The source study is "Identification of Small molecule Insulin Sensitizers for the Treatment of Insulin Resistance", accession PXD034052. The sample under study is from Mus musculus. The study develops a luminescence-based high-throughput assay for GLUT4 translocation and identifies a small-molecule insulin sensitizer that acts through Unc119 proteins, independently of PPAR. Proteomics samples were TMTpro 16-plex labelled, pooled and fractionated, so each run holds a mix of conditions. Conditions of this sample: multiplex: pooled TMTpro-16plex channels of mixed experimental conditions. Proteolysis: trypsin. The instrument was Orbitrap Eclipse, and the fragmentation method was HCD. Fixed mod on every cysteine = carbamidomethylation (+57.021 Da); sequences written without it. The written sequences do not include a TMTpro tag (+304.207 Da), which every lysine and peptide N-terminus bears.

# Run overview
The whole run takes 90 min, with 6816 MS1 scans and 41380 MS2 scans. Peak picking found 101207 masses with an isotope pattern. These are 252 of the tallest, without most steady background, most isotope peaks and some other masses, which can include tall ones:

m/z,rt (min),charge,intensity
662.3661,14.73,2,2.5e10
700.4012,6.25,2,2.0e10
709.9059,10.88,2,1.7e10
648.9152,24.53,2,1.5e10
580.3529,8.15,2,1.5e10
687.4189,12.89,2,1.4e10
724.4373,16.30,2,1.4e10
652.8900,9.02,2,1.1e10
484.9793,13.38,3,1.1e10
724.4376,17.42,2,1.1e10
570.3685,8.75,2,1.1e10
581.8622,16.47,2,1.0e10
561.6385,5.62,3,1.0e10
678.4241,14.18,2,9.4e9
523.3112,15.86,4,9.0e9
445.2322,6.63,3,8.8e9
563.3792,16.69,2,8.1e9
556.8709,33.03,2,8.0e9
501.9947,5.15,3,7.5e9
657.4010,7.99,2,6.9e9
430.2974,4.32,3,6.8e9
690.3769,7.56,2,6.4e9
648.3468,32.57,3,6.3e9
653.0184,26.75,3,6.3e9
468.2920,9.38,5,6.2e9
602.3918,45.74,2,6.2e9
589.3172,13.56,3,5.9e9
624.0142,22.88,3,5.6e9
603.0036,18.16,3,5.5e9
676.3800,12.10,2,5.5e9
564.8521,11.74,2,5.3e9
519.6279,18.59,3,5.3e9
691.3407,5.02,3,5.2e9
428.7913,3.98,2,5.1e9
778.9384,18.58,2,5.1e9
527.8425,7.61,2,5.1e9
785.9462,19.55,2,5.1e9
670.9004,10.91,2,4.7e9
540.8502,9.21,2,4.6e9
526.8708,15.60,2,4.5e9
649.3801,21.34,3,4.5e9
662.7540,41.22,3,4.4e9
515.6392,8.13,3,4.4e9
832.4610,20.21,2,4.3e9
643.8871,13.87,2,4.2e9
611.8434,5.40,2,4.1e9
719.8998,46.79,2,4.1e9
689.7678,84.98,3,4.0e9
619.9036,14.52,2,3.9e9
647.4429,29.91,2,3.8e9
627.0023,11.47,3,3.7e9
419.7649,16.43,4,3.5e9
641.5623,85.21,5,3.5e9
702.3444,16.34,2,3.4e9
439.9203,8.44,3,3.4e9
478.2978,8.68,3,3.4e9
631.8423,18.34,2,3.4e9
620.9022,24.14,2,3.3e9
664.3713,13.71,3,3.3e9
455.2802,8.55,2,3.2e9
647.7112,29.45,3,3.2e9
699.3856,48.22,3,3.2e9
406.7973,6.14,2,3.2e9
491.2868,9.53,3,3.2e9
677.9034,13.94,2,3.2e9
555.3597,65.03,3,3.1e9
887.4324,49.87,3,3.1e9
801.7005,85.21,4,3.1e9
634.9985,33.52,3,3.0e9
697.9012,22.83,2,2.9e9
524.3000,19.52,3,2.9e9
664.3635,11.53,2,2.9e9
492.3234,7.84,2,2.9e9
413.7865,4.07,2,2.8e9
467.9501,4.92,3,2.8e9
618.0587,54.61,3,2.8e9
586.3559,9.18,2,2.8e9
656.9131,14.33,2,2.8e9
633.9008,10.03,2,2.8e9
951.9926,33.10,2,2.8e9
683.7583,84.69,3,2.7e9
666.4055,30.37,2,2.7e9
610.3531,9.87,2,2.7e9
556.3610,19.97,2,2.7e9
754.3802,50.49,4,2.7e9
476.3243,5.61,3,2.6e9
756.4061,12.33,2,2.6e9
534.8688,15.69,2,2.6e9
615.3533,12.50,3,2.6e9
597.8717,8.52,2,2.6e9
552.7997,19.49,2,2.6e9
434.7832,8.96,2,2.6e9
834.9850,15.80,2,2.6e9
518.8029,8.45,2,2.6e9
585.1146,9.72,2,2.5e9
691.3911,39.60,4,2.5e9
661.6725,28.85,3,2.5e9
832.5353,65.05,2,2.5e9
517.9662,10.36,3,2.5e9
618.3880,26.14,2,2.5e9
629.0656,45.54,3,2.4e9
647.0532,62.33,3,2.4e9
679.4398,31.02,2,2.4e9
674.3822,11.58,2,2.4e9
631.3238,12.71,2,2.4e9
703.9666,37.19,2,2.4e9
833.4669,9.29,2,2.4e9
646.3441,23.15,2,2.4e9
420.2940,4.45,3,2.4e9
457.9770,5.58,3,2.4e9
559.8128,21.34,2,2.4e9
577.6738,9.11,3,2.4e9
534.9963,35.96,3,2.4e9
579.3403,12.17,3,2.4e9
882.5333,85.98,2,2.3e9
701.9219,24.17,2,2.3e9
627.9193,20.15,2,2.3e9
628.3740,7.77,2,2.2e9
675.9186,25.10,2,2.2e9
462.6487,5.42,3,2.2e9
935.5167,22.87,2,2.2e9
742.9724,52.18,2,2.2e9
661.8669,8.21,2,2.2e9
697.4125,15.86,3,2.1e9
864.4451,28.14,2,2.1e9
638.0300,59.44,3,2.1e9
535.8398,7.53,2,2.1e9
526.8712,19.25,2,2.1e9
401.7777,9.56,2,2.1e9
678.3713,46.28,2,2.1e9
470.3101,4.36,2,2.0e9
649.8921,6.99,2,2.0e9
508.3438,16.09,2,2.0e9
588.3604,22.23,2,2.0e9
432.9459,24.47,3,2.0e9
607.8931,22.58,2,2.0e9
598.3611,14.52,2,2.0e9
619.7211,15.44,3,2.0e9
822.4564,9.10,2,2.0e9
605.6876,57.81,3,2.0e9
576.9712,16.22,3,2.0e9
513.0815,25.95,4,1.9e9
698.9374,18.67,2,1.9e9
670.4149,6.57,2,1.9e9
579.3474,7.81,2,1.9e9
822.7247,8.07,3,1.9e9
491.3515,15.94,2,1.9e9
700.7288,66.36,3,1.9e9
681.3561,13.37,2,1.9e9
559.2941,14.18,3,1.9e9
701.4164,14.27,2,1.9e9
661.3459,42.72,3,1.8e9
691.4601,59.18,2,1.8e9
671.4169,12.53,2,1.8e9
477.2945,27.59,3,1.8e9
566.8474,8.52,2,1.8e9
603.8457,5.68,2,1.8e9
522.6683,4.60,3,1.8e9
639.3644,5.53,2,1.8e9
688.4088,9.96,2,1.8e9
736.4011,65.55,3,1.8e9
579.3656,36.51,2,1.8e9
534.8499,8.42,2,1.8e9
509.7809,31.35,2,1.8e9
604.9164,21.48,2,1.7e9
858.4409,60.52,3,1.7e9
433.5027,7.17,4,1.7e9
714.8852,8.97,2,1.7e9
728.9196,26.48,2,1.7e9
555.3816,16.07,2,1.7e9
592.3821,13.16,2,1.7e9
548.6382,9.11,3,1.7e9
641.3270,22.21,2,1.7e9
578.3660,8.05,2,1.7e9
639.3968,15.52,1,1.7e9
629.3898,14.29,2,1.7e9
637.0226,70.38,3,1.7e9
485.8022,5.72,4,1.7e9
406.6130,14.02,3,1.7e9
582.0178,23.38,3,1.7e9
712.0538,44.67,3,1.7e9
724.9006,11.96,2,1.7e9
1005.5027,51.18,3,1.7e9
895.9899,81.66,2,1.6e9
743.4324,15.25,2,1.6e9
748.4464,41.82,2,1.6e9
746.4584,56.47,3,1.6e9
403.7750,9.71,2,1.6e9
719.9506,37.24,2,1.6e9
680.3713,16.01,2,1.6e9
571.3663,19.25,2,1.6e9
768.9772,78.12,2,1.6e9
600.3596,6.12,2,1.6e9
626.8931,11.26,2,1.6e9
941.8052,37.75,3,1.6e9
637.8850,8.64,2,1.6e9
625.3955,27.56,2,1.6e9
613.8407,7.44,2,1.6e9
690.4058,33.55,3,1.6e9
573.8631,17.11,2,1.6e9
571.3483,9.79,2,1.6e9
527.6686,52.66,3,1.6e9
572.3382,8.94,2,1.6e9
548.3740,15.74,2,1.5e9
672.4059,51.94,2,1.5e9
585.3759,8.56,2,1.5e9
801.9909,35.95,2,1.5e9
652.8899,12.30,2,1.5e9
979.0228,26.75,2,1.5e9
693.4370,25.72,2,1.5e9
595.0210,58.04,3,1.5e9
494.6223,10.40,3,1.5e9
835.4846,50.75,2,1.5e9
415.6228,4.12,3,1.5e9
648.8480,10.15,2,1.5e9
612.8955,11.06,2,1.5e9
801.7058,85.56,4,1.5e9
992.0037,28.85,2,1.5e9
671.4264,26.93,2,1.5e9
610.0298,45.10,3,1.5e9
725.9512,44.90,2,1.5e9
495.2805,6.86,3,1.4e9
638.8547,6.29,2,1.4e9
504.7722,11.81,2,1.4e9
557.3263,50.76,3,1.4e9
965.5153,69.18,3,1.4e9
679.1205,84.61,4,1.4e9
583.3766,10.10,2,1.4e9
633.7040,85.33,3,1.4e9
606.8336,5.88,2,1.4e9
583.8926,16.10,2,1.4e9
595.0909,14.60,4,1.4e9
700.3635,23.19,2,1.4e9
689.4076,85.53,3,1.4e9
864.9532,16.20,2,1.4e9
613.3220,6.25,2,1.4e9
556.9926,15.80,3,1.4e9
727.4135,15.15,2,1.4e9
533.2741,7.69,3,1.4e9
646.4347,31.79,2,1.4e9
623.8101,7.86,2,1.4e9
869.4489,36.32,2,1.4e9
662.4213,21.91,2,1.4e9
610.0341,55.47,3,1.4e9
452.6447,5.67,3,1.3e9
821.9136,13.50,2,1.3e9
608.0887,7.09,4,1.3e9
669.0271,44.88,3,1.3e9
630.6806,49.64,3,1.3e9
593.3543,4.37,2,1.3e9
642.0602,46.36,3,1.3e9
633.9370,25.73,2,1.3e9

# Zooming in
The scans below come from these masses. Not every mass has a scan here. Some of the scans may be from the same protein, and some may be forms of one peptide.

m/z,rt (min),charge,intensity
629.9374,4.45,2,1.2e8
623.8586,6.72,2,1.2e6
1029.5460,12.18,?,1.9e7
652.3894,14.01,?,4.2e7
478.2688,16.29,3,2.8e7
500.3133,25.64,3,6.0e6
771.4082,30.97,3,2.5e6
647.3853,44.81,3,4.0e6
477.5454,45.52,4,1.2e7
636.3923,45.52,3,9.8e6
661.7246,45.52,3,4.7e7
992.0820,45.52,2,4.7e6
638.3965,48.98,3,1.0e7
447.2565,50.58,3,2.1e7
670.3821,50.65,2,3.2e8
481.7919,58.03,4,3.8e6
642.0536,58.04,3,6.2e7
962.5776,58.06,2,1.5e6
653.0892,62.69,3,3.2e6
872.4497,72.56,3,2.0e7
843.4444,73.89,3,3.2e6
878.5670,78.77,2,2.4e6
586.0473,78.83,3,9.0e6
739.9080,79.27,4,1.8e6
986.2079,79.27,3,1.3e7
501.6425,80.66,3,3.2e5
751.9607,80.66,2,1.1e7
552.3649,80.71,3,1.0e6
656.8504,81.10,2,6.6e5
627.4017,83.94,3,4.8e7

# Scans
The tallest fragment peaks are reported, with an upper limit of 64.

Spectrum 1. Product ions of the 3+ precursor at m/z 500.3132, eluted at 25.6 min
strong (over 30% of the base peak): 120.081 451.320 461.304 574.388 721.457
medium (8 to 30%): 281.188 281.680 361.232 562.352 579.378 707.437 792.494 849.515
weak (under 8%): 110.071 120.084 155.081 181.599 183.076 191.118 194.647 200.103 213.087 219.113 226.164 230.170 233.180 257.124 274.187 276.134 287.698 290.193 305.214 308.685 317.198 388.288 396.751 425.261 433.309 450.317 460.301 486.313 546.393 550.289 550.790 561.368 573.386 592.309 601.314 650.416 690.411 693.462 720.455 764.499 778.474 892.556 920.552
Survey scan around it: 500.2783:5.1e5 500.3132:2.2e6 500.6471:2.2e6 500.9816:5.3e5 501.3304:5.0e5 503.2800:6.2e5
Identified fragments:
ion	m/z
y1	451.320
y1++	226.164
y2	579.378
y2++	290.193
y3	650.416
y4	707.437
y5	778.474
b2	461.304
b3	574.388
b4	721.457
b5	792.494
b6	849.515
b7	920.552
y2-H2O	561.368
y2-NH3	562.352
y2-NH3++	281.680
y3-NH3++	317.198
y4-NH3	690.411
a2	433.309
a3	546.393
a4	693.462
a5	764.499
a7	892.556
internal FA-CO	191.118
internal AQ	200.103
internal FA	219.113
internal GAQ	257.124
internal FAG	276.134
F immonium	120.081
whole tag	305.214
Suggested sequence: GVIFAGAQK
ID confidence: 0.99
Alternative assignments: n/a
Source protein: Phosphoserine aminotransferase (Psat1, Q99K85)

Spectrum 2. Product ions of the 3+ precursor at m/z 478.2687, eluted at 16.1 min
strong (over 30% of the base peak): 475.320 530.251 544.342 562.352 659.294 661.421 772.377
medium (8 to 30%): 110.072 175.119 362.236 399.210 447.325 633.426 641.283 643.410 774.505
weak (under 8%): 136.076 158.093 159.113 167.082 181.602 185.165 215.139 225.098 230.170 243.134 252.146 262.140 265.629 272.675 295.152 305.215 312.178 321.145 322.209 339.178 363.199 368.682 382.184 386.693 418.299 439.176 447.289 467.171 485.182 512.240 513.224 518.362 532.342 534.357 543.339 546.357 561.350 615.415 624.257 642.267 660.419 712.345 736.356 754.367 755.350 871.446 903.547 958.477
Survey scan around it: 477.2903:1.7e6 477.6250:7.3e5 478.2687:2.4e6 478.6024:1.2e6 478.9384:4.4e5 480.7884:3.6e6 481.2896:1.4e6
Identified fragments:
ion	m/z
y1	175.119
y2	312.178
y3	399.210
y4	530.251
y4++	265.629
y5	659.294
y6	772.377
y6++	386.693
y7	871.446
y8	958.477
b1	362.236
b2	475.320
b3	562.352
b4	661.421
b5	774.505
b6	903.547
y1-NH3	158.093
y2-NH3	295.152
y3-NH3	382.184
y4-H2O	512.240
y4-NH3	513.224
y5-H2O	641.283
y5-NH3	642.267
y5-H2O++	321.145
y6-H2O	754.367
y6-NH3	755.350
b3-H2O	544.342
b4-H2O	643.410
a2	447.325
a3	534.357
a4	633.426
internal LE-CO	215.139
internal SH	225.098
internal LE	243.134
internal EMSH	485.182
H immonium	110.072
whole tag	305.215
Suggested sequence: GISVLEMSHR
ID confidence: 0.99
Alternative assignments: n/a
Source protein: Phosphoserine aminotransferase (Psat1, Q99K85)

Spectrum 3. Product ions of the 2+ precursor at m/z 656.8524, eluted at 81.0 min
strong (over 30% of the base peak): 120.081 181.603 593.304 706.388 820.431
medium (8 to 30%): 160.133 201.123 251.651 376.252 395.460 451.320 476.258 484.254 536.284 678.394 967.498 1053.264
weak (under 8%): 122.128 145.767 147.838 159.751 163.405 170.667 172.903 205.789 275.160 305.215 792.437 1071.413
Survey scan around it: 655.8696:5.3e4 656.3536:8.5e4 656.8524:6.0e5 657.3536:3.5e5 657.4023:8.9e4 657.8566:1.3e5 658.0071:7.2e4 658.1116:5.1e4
Identified fragments: no ion series assigned
Suggested sequence: unknown

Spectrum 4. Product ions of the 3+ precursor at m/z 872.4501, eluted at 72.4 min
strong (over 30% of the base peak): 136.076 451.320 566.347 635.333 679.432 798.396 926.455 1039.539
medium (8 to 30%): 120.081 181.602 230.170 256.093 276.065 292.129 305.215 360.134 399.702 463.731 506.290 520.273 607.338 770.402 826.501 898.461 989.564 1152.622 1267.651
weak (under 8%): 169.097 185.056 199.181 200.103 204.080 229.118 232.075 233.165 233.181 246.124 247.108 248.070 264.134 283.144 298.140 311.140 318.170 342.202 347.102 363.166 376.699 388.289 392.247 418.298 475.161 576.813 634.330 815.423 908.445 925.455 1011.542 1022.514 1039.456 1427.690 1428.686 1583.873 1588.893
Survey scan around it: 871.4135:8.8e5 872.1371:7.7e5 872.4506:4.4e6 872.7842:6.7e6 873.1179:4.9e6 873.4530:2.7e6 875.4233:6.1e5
Identified fragments:
ion	m/z
y1	451.320
y2	566.347
y3	679.432
y4	826.501
y5	989.564
b1	392.247
b2	506.290
b3	635.333
b4	798.396
b5	926.455
b6	1039.539
b7	1152.622
b8	1267.651
b9	1427.690
b5-H2O	908.445
b6-NH3	1022.514
a3	607.338
a4	770.402
a5	898.461
a6	1011.542
internal AQ	200.103
internal CA-CO	204.080
internal ID	229.118
internal CA	232.075
internal DC-CO	248.070
internal YQ-CO	264.134
internal DC	276.065
internal YF-CO	283.144
internal YQ	292.129
internal YF	311.140
internal LID	342.202
internal DCA	347.102
internal CAQ	360.134
internal AQY	363.166
internal DCAQ	475.161
F immonium	120.081
Y immonium	136.076
whole tag	305.215
b9 isotope	1428.686
Suggested sequence: SNEYQLIDCAQYFLDK
ID confidence: 0.99
Alternative assignments: n/a
Source protein: Guanine nucleotide-binding protein G(s) subunit alpha isoforms XLas (Gnas, Q6R0H7)

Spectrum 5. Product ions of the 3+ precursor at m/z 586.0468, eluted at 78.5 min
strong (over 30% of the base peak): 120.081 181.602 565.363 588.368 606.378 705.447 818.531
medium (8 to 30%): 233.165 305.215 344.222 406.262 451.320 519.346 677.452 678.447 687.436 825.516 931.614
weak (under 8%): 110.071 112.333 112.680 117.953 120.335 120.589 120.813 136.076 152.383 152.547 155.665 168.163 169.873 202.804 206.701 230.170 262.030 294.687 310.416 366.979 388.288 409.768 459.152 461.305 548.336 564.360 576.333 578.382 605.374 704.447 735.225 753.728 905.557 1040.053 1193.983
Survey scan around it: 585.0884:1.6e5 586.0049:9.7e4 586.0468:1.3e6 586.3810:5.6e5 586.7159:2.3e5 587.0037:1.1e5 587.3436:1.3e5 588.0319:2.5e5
Identified fragments:
ion	m/z
y1	451.320
y2	565.363
y3	678.447
y4	825.516
b1	406.262
b2	519.346
b3	606.378
b4	705.447
b5	818.531
b6	931.614
y2-NH3	548.336
b3-H2O	588.368
b4-H2O	687.436
a3	578.382
a4	677.452
F immonium	120.081
whole tag	305.215
Suggested sequence: TISVILFLNK
ID confidence: 0.99
Alternative assignments: n/a
Source protein: Guanine nucleotide-binding protein G(s) subunit alpha isoforms XLas (Gnas, Q6R0H7)

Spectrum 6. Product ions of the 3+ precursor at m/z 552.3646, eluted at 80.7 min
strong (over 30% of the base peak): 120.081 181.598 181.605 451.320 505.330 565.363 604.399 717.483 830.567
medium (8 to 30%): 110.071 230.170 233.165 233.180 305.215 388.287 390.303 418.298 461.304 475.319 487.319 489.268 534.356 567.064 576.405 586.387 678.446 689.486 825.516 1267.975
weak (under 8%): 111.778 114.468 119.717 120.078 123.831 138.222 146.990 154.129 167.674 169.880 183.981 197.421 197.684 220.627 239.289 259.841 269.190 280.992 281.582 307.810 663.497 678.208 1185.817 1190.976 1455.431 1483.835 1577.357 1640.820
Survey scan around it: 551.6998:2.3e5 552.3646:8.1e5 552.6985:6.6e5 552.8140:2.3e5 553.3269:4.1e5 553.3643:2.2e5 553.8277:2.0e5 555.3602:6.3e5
Against scan 5, this peptide measures about 101.05 Da lighter. Recurring here: scan 5's y1, y2, y3 and y4. Moved by the same mass: scan 5's b2 to 418.298 (b1 here), b3 to 505.330 (b2 here), b4 to 604.399 (b3 here), b5 to 717.483 (b4 here), b6 to 830.567 (b5 here).
Identified fragments:
ion	m/z
y1	451.320
y2	565.363
y3	678.446
y4	825.516
b1	418.298
b2	505.330
b3	604.399
b4	717.483
b5	830.567
b2-H2O	487.319
b3-H2O	586.387
a1	390.303
a3	576.405
a4	689.486
F immonium	120.081
whole tag	305.215
Suggested sequence: ISVILFLNK
ID confidence: 0.99
Alternative assignments: n/a
Source protein: Guanine nucleotide-binding protein G(s) subunit alpha isoforms XLas (Gnas, Q6R0H7)

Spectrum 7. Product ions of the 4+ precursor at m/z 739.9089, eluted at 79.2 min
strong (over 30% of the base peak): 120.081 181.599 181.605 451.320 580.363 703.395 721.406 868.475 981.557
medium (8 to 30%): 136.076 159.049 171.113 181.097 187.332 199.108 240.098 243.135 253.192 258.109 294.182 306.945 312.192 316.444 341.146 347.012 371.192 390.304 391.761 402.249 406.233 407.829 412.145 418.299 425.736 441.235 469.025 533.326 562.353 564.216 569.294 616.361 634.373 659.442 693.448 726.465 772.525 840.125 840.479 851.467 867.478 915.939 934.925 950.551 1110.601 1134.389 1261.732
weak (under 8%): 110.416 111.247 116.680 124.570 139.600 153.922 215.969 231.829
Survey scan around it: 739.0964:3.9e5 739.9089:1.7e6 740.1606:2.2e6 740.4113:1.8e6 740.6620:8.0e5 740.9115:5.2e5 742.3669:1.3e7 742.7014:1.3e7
Identified fragments:
ion	m/z
y1	451.320
y2	580.363
y3	693.448
y5	950.551
y8	1261.732
b1	418.299
b2	533.326
b3	634.373
b4	721.406
b5	868.475
b6	981.557
b7	1110.601
y2-H2O	562.353
y4-H2O++	402.249
y13-NH3++	851.467
b3-H2O	616.361
b4-H2O	703.395
a1	390.304
a5	840.479
internal PT-CO	171.113
internal PT-H2O	181.097
internal PT	199.108
internal EQ-H2O	240.098
internal LE	243.135
internal EQ	258.109
internal PTL-H2O	294.182
internal PTL	312.192
internal LEQ	371.192
internal PTLE	441.235
internal PTLEQ	569.294
F immonium	120.081
Suggested sequence: LDTSFLEQGDVSVPTLEQLEK
ID confidence: 0.99
Alternative assignments: n/a
Source protein: Mevalonate kinase (Mvk, Q9R008)

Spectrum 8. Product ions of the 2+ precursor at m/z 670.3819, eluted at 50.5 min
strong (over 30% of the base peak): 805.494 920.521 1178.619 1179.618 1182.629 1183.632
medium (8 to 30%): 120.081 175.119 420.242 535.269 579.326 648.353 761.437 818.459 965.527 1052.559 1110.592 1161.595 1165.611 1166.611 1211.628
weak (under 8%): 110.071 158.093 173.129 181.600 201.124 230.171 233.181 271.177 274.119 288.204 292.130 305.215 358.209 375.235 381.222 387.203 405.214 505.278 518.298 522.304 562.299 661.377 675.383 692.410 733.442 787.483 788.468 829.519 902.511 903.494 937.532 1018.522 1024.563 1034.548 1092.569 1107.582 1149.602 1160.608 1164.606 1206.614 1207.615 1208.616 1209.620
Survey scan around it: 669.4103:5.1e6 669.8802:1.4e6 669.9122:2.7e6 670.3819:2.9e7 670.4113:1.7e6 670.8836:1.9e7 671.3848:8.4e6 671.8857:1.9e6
Identified fragments:
ion	m/z
y1	175.119
y2	288.204
y3	375.235
y4	522.304
y5	579.326
y6	692.410
y7	805.494
y8	920.521
b1	420.242
b2	535.269
b3	648.353
b4	761.437
b5	818.459
b6	965.527
b7	1052.559
y1-NH3	158.093
y2-NH3	271.177
y3-NH3	358.209
y4-NH3	505.278
y5-NH3	562.299
y6-NH3	675.383
y7-H2O	787.483
y7-NH3	788.468
y8-H2O	902.511
y8-NH3	903.494
b7-H2O	1034.548
a4	733.442
a6	937.532
a7	1024.563
precursor-H2O++	661.377
internal SL-CO	173.129
internal SL	201.124
internal GFS-H2O	274.119
internal GFS	292.130
internal LGFS	405.214
F immonium	120.081
whole tag	305.215
Suggested sequence: DDLLGFSLR
ID confidence: 0.99
Alternative assignments: n/a
Source protein: Phosphoserine aminotransferase (Psat1, Q99K85)

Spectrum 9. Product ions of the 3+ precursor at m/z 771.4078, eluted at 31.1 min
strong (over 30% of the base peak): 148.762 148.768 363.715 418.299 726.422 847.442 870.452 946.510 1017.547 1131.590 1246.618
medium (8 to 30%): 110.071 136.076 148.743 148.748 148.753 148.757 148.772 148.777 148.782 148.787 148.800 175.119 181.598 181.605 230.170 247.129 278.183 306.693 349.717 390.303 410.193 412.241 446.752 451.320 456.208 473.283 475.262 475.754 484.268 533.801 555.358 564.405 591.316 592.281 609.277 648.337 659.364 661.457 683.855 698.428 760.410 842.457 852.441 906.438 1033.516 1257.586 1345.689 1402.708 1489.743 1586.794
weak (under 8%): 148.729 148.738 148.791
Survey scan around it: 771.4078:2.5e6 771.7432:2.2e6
Identified fragments:
ion	m/z
y1	175.119
y5	473.283
y6	659.364
y7	760.410
y8	847.442
y9	946.510
y10	1017.547
y11	1131.590
y12	1246.618
y13	1345.689
y14	1402.708
y15	1489.743
y16	1586.794
b1	418.299
b2	555.358
b2++	278.183
b3++	306.693
b4	726.422
b4++	363.715
b5++	412.241
b7++	484.268
b8++	533.801
b9++	591.316
b10++	648.337
b11++	683.855
b6-H2O++	446.752
b7-H2O++	475.262
b7-NH3++	475.754
a1	390.303
a4	698.428
internal PSGVD	456.208
H immonium	110.071
Suggested sequence: IHGNPSGVDNAVSTWGGALR
ID confidence: 0.99
Alternative assignments: n/a
Source protein: Mevalonate kinase (Mvk, Q9R008)

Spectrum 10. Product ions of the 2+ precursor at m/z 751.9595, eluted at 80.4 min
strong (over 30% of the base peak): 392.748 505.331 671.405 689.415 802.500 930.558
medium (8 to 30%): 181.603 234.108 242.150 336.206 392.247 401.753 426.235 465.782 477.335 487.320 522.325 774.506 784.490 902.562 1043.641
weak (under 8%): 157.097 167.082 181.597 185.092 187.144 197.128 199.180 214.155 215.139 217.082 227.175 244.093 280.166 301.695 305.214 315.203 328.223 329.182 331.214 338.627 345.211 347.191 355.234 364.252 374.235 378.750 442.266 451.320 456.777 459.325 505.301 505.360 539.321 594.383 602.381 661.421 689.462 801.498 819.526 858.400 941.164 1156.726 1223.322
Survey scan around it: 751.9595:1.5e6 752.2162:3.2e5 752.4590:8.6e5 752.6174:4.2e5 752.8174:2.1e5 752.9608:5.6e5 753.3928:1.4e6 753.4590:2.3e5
Identified fragments:
ion	m/z
y2	234.108
y3	347.191
b1	392.247
b2	505.331
b3	602.381
b4	689.415
b5	802.500
b6	930.558
b7	1043.641
b8	1156.726
y2-NH3	217.082
y3-H2O	329.182
y4-H2O	442.266
b2-H2O	487.320
b4-H2O	671.405
b5-H2O	784.490
a1	364.252
a2	477.335
a4	661.421
a5	774.506
a6	902.562
internal PS-CO	157.097
internal PS-H2O	167.082
internal PS	185.092
internal LT-CO	187.144
internal LT-H2O	197.128
internal IL-CO	199.180
internal LQ-CO	214.155
internal LT	215.139
internal IL	227.175
internal LQ	242.150
internal LLT	328.223
internal LQI	355.234
internal PSLQ	426.235
internal PSLQI	539.321
whole tag	305.214
Suggested sequence: SLPSLQILLTN
ID confidence: 0.99
Alternative assignments: n/a
Source protein: Mevalonate kinase (Mvk, Q9R008)

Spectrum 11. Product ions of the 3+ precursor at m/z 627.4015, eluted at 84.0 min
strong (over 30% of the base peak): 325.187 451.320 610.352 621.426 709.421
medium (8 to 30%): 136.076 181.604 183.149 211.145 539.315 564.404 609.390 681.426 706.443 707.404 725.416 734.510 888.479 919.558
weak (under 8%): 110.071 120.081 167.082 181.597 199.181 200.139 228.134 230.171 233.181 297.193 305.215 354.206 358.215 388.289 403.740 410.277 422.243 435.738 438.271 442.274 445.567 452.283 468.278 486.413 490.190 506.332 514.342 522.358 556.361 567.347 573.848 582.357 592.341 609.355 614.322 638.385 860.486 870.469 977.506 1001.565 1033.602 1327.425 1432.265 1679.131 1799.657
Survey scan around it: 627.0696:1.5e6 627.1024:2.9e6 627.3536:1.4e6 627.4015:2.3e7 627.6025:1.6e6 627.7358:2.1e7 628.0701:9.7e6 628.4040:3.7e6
Identified fragments:
ion	m/z
y1	451.320
y2	564.404
y3	621.426
y4	734.510
b1	452.283
b2	539.315
b3	610.352
b4	709.421
b6	919.558
b7	1033.602
y11-NH3++	706.443
b3-H2O	592.341
a3	582.357
a4	681.426
internal PL-CO	183.149
internal LN-CO	200.139
internal PL	211.145
internal LN	228.134
internal PLN	325.187
internal PLNL	438.271
F immonium	120.081
whole tag	305.215
Suggested sequence: FSAVPLNLIGLK
ID confidence: 0.99
Alternative assignments: n/a
Source protein: Phosphoserine aminotransferase (Psat1, Q99K85)

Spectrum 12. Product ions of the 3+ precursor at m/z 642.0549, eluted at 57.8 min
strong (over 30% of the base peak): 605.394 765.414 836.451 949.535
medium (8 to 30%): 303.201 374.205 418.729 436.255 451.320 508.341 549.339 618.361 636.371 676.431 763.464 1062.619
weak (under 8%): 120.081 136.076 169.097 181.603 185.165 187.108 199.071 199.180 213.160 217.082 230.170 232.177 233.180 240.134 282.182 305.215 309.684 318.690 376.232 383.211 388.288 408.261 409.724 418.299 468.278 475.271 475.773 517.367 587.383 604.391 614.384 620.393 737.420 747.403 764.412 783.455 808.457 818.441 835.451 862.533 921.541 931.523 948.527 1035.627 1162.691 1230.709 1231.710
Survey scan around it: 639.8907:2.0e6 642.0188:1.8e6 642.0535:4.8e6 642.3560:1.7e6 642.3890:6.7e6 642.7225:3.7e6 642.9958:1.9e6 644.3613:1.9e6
Identified fragments:
ion	m/z
y1	451.320
y2	508.341
y3	605.394
y3++	303.201
y4	676.431
y5	763.464
y6	862.533
b1	436.255
b2	549.339
b3	636.371
b4	765.414
b5	836.451
b6	949.535
b7	1062.619
y3-H2O	587.383
b3-H2O	618.361
b4-H2O	747.403
b5-H2O	818.441
b6-H2O	931.523
b9-H2O	1230.709
a1	408.261
a4	737.420
a5	808.457
a6	921.541
internal AP	169.097
internal LV-CO	185.165
internal VS	187.108
internal SE-H2O	199.071
internal LV	213.160
internal SE	217.082
whole tag	305.215
b9-H2O isotope	1231.710
Suggested sequence: MLSEALLVSAPGK
ID confidence: 0.99
Alternative assignments: n/a
Source protein: Mevalonate kinase (Mvk, Q9R008)

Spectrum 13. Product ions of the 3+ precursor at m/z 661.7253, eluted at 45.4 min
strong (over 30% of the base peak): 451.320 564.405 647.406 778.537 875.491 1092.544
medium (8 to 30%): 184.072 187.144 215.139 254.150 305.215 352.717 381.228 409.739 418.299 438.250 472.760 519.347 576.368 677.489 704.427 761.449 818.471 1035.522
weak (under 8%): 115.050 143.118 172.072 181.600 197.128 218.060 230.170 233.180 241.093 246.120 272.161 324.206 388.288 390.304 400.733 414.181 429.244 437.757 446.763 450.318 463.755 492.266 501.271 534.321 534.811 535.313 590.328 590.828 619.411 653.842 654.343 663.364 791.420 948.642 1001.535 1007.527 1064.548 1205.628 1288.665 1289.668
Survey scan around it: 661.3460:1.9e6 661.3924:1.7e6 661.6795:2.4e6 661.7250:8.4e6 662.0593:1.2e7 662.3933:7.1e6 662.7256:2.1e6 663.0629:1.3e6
Identified fragments:
ion	m/z
y1	451.320
y2	564.405
y3	677.489
y4	778.537
y6	948.642
b1	418.299
b2	519.347
b3	576.368
b4	647.406
b5	704.427
b6	761.449
b7	818.471
b8	875.491
b9	1035.522
b10	1092.544
b11	1205.628
b12-H2O	1288.665
a1	390.304
a4	619.411
a9	1007.527
a10	1064.548
internal GG	115.050
internal GGG	172.072
internal IT-CO	187.144
internal IT-H2O	197.128
internal IT	215.139
internal GC	218.060
internal GIT-H2O	254.150
internal GIT	272.161
whole tag	305.215
b12-H2O isotope	1289.668
Suggested sequence: LTGAGGGGCGITLLK
ID confidence: 0.99
Alternative assignments: n/a
Source protein: Mevalonate kinase (Mvk, Q9R008)

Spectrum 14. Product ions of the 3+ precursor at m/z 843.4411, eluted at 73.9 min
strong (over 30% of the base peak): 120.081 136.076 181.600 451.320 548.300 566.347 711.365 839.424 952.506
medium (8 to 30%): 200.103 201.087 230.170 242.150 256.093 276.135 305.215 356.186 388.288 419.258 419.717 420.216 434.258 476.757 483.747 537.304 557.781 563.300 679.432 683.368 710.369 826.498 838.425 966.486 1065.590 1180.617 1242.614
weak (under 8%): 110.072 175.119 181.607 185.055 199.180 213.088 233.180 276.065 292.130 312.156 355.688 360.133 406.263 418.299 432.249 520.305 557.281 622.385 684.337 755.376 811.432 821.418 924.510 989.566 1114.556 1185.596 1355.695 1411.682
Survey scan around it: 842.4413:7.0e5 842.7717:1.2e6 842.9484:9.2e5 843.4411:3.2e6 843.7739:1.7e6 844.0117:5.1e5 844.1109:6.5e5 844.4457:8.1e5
Against scan 4, this peptide measures about 87.03 Da lighter. Recurring here: that scan's y1, y2, y3, y4 and y5. Moved by the same mass: scan 4's b2 to 419.258 (b1 here), b3 to 548.300 (b2 here), b4 to 711.365 (b3 here), b5 to 839.424 (b4 here), b6 to 952.506 (b5 here).
Identified fragments:
ion	m/z
y1	451.320
y2	566.347
y3	679.432
y4	826.498
y5	989.566
b1	419.258
b2	548.300
b3	711.365
b4	839.424
b5	952.506
b6	1065.590
b7	1180.617
b9	1411.682
b4-H2O	821.418
a2	520.305
a3	683.368
a4	811.432
a5	924.510
internal AQ	200.103
internal QL	242.150
internal DC	276.065
internal YQ	292.130
internal CAQ	360.133
F immonium	120.081
Y immonium	136.076
whole tag	305.215
Suggested sequence: NEYQLIDCAQYFLDK
ID confidence: 0.99
Alternative assignments: n/a
Source protein: Guanine nucleotide-binding protein G(s) subunit alpha isoforms XLas (Gnas, Q6R0H7)

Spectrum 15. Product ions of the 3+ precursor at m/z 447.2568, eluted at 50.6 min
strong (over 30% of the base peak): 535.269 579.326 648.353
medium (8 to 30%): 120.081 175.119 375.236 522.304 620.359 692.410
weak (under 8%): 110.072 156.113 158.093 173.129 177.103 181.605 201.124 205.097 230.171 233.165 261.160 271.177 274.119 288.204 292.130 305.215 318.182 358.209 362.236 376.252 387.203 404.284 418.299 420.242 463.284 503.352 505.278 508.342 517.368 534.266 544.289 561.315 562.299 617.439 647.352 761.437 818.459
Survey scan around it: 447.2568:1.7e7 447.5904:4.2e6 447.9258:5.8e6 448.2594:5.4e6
Same neutral mass as scan 8, at another charge and at about the same time. Recurring here: that scan's b4, b5, y1, y2, y3, y4, y5 and y6.
Identified fragments:
ion	m/z
y1	175.119
y2	288.204
y3	375.236
y4	522.304
y5	579.326
y6	692.410
b1	420.242
b2	535.269
b3	648.353
b4	761.437
b5	818.459
y1-NH3	158.093
y2-NH3	271.177
y3-NH3	358.209
y4-NH3	505.278
y5-H2O	561.315
y5-NH3	562.299
a3	620.359
internal SL-CO	173.129
internal GF-CO	177.103
internal SL	201.124
internal GF	205.097
internal GFS-H2O	274.119
internal GFS	292.130
internal LGF	318.182
F immonium	120.081
whole tag	305.215
Suggested sequence: DDLLGFSLR
ID confidence: 0.99
Alternative assignments: n/a
Source protein: Phosphoserine aminotransferase (Psat1, Q99K85)

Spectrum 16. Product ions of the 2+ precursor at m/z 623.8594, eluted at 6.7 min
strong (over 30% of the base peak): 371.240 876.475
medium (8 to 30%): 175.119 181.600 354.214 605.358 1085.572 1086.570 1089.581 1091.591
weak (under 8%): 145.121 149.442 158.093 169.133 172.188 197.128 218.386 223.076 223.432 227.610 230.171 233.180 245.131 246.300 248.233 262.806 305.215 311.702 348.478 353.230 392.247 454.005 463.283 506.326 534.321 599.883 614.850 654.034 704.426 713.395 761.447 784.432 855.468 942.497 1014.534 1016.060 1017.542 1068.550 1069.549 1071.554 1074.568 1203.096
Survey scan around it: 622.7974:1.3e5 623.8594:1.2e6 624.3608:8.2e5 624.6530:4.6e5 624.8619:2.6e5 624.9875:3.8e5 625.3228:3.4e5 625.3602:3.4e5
Identified fragments:
ion	m/z
y1	175.119
y3	371.240
y7	713.395
y8	784.432
y9	855.468
b1	392.247
b2	463.283
b3	534.321
b4	605.358
b5	704.426
b6	761.447
b7	876.475
y1-NH3	158.093
y3-H2O	353.230
y3-NH3	354.214
a3	506.326
precursor-H2O++	614.850
internal PV-CO	169.133
internal PV	197.128
whole tag	305.215
Suggested sequence: SAAAVGDPVR
ID confidence: 0.99
Alternative assignments: n/a
Source protein: Mevalonate kinase (Mvk, Q9R008)

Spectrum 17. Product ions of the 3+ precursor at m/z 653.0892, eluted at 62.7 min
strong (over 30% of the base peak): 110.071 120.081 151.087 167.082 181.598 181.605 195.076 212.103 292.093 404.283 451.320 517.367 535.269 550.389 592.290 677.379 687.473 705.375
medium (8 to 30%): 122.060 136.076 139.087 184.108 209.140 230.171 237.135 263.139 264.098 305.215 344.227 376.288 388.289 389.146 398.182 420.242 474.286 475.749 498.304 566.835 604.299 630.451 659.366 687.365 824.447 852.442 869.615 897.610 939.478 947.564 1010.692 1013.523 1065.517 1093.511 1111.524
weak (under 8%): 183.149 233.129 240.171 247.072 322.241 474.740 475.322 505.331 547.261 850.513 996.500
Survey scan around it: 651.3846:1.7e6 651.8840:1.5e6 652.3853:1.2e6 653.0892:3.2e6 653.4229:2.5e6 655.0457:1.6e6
Identified fragments:
ion	m/z
y1	451.320
y2	550.389
y3++	344.227
y4	850.513
y5	947.564
y5++	474.286
b1	404.283
b2	517.367
b3	630.451
b4	687.473
b6	897.610
b7	1010.692
a1	376.288
a6	869.615
internal PYH	398.182
H immonium	110.071
Y immonium	136.076
whole tag	305.215
Suggested sequence: VLLGPLLPYHVK
ID confidence: 0.99
Alternative assignments: n/a
Source protein: HAUS augmin-like complex subunit 5 (Haus5, Q9D786)

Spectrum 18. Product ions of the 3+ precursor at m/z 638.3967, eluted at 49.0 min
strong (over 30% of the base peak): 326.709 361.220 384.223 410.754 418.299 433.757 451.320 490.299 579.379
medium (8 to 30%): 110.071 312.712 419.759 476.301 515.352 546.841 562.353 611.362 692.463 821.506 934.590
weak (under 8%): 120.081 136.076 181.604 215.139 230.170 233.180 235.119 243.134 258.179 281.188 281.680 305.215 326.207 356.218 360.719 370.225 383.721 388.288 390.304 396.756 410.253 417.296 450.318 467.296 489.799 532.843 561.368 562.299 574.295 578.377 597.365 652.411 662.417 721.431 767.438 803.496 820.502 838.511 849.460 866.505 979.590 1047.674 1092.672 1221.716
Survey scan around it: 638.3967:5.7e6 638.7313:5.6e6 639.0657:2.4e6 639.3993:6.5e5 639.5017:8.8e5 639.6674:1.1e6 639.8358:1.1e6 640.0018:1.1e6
Identified fragments:
ion	m/z
y1	451.320
y2	579.379
y3	692.463
y4	821.506
y5	934.590
y6	1047.674
b1	418.299
b2	515.352
b3	652.411
b3++	326.709
b4	767.438
b4++	384.223
b5	866.505
b5++	433.757
b6	979.590
b6++	490.299
b7	1092.672
b7++	546.841
b8	1221.716
b8++	611.362
y2-H2O	561.368
y2-NH3	562.353
y2-NH3++	281.680
y4-H2O	803.496
a1	390.304
a5	838.511
internal LE-CO	215.139
internal PH	235.119
internal LE	243.134
internal LLE	356.218
internal PHS(+27.99)VL	562.299
H immonium	110.071
whole tag	305.215
Suggested sequence: LPHS(+27.99)VLLEIQK
ID confidence: 0.90
Alternative assignments: n/a
Source protein: Phosphoserine aminotransferase (Psat1, Q99K85)

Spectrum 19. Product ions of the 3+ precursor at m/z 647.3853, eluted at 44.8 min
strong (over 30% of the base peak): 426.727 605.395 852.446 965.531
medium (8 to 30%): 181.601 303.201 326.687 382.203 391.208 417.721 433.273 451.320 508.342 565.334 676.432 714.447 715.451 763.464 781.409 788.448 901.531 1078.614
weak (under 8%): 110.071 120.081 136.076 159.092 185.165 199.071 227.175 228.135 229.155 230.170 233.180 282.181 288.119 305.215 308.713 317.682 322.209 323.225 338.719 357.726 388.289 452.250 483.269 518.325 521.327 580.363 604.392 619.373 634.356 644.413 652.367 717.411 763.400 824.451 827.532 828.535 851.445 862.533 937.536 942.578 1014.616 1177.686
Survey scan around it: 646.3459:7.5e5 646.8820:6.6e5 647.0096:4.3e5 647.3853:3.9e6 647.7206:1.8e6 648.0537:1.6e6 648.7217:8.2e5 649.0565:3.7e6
Compared with scan 12, this peptide measures about 15.99 Da heavier. The peaks in common include that scan's y1, y2, y3, y3++, y4, y5 and y6. Moved by the same mass: scan 12's b1 to 452.250, b2 to 565.334, b3 to 652.367, b4 to 781.409, b5 to 852.446.
Identified fragments:
ion	m/z
y1	451.320
y2	508.342
y3	605.395
y3++	303.201
y4	676.432
y4++	338.719
y5	763.464
y6	862.533
b1	452.250
b2	565.334
b3	652.367
b4	781.409
b5	852.446
b6	965.531
b7	1078.614
b8	1177.686
b3-H2O	634.356
b4-CH4SO	717.411
b4-H2O	763.400
b5-CH4SO	788.448
b6-CH4SO	901.531
b7-CH4SO	1014.616
a5	824.451
a6	937.536
internal LL	227.175
internal SEA	288.119
whole tag	305.215
Suggested sequence: M(+15.99)LSEALLVSAPGK
ID confidence: 0.99
Alternative assignments: n/a
Source protein: Mevalonate kinase (Mvk, Q9R008)

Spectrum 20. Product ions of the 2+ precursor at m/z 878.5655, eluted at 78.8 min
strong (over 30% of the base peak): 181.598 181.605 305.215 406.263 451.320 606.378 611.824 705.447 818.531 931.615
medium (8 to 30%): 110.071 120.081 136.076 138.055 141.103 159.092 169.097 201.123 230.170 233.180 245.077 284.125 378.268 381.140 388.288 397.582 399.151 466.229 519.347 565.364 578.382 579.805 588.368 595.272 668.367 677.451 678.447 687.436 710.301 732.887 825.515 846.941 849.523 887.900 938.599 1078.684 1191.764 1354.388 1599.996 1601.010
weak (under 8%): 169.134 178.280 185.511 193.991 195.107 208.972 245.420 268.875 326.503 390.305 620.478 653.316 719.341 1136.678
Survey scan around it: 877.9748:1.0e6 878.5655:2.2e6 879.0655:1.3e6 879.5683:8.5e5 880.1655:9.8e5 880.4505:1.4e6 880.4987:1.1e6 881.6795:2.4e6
Same neutral mass as scan 5, in a different charge state and at about the same time. Shared peaks include that scan's b3, b4, b5, b6, y1, y2, y3 and y4.
Identified fragments:
ion	m/z
y1	451.320
y2	565.364
y3	678.447
y4	825.515
y5	938.599
b1	406.263
b2	519.347
b3	606.378
b4	705.447
b5	818.531
b6	931.615
b7	1078.684
b8	1191.764
b3-H2O	588.368
b4-H2O	687.436
a1	378.268
a3	578.382
a4	677.451
internal IS	201.123
F immonium	120.081
whole tag	305.215
Suggested sequence: TISVILFLNK
ID confidence: 0.99
Alternative assignments: n/a
Source protein: Guanine nucleotide-binding protein G(s) subunit alpha isoforms XLas (Gnas, Q6R0H7)

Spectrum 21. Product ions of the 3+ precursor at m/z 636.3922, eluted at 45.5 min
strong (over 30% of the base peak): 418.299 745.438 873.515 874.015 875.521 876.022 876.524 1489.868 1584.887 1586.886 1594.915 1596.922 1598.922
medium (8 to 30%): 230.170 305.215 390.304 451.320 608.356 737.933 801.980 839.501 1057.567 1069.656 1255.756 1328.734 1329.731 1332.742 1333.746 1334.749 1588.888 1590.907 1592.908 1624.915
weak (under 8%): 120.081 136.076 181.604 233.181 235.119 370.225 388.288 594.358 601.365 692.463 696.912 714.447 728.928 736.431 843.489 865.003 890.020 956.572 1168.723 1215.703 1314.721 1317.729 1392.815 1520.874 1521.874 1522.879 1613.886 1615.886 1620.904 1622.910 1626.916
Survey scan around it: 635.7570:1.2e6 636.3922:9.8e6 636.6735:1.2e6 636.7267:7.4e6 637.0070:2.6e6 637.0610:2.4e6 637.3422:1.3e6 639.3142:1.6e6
Against scan 18, this peptide measures about 6.01 Da lighter. The peaks in common include scan 18's b1, y1 and y3. Shifted by that mass, divided by the ion's charge: scan 18's b8 to 1215.703, b8++ to 608.356.
Identified fragments:
ion	m/z
y1	451.320
y3	692.463
y4	843.489
y5	956.572
y6	1069.656
y7	1168.723
y8	1255.756
y9	1392.815
y9++	696.912
y10	1489.868
y10++	745.438
b1	418.299
b4++	370.225
b8	1215.703
b8++	608.356
b10++	728.928
y10-H2O++	736.431
a1	390.304
whole tag	305.215
Suggested sequence: LPHSVLLEIQK plus a sodium ion in place of a proton (+21.982 Da), site not determined
ID confidence: 0.90
Alternative assignments: n/a
Source protein: Phosphoserine aminotransferase (Psat1, Q99K85)

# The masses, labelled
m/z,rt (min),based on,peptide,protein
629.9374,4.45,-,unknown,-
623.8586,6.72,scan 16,SAAAVGDPVR,Mvk
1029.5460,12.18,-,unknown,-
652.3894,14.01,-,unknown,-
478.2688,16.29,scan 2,GISVLEMSHR,Psat1
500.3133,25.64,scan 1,GVIFAGAQK,Psat1
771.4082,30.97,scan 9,IHGNPSGVDNAVSTWGGALR,Mvk
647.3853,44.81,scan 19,M(+15.99)LSEALLVSAPGK,Mvk
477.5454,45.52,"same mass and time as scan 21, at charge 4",LPHSVLLEIQK + a sodium ion in place of a proton (+21.982 Da) (site open),Psat1
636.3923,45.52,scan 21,LPHSVLLEIQK + a sodium ion in place of a proton (+21.982 Da) (site open),Psat1
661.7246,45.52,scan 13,LTGAGGGGCGITLLK,Mvk
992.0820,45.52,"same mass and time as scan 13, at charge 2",LTGAGGGGCGITLLK,Mvk
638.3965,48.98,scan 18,LPHS(+27.99)VLLEIQK,Psat1
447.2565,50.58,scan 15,DDLLGFSLR,Psat1
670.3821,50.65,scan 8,DDLLGFSLR,Psat1
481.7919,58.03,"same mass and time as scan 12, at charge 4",MLSEALLVSAPGK,Mvk
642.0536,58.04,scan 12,MLSEALLVSAPGK,Mvk
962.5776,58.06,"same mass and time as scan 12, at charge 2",MLSEALLVSAPGK,Mvk
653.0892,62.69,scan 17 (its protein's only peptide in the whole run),VLLGPLLPYHVK,Haus5 (rests on one peptide)
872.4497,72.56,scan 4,SNEYQLIDCAQYFLDK,Gnas
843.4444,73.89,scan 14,NEYQLIDCAQYFLDK,Gnas
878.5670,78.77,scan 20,TISVILFLNK,Gnas
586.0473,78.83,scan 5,TISVILFLNK,Gnas
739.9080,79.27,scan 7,LDTSFLEQGDVSVPTLEQLEK,Mvk
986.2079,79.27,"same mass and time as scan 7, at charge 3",LDTSFLEQGDVSVPTLEQLEK,Mvk
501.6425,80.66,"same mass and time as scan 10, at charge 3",SLPSLQILLTN,Mvk
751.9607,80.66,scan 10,SLPSLQILLTN,Mvk
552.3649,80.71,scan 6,ISVILFLNK,Gnas
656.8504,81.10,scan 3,unknown,-
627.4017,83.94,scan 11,FSAVPLNLIGLK,Psat1

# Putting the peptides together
- Scans 1, 2, 8, 11, 15, 18 and 21: 5 peptides of Phosphoserine aminotransferase (Psat1, Q99K85). These scans cover residues 17-27, 36-45, 83-94, 192-200 and 214-222 of its 370 residues.
- Scans 4, 5, 6, 14 and 20: 4 peptides of Guanine nucleotide-binding protein G(s) subunit alpha isoforms XLas (Gnas, Q6R0H7). These scans cover residues 905-920 and 1023-1032 of its 1133 residues.
- Scans 7, 9, 10, 12, 13, 16 and 19: 6 peptides of Mevalonate kinase (Mvk, Q9R008). These scans cover residues 1-13, 70-90, 196-215, 226-236, 331-345 and 381-390 of its 395 residues.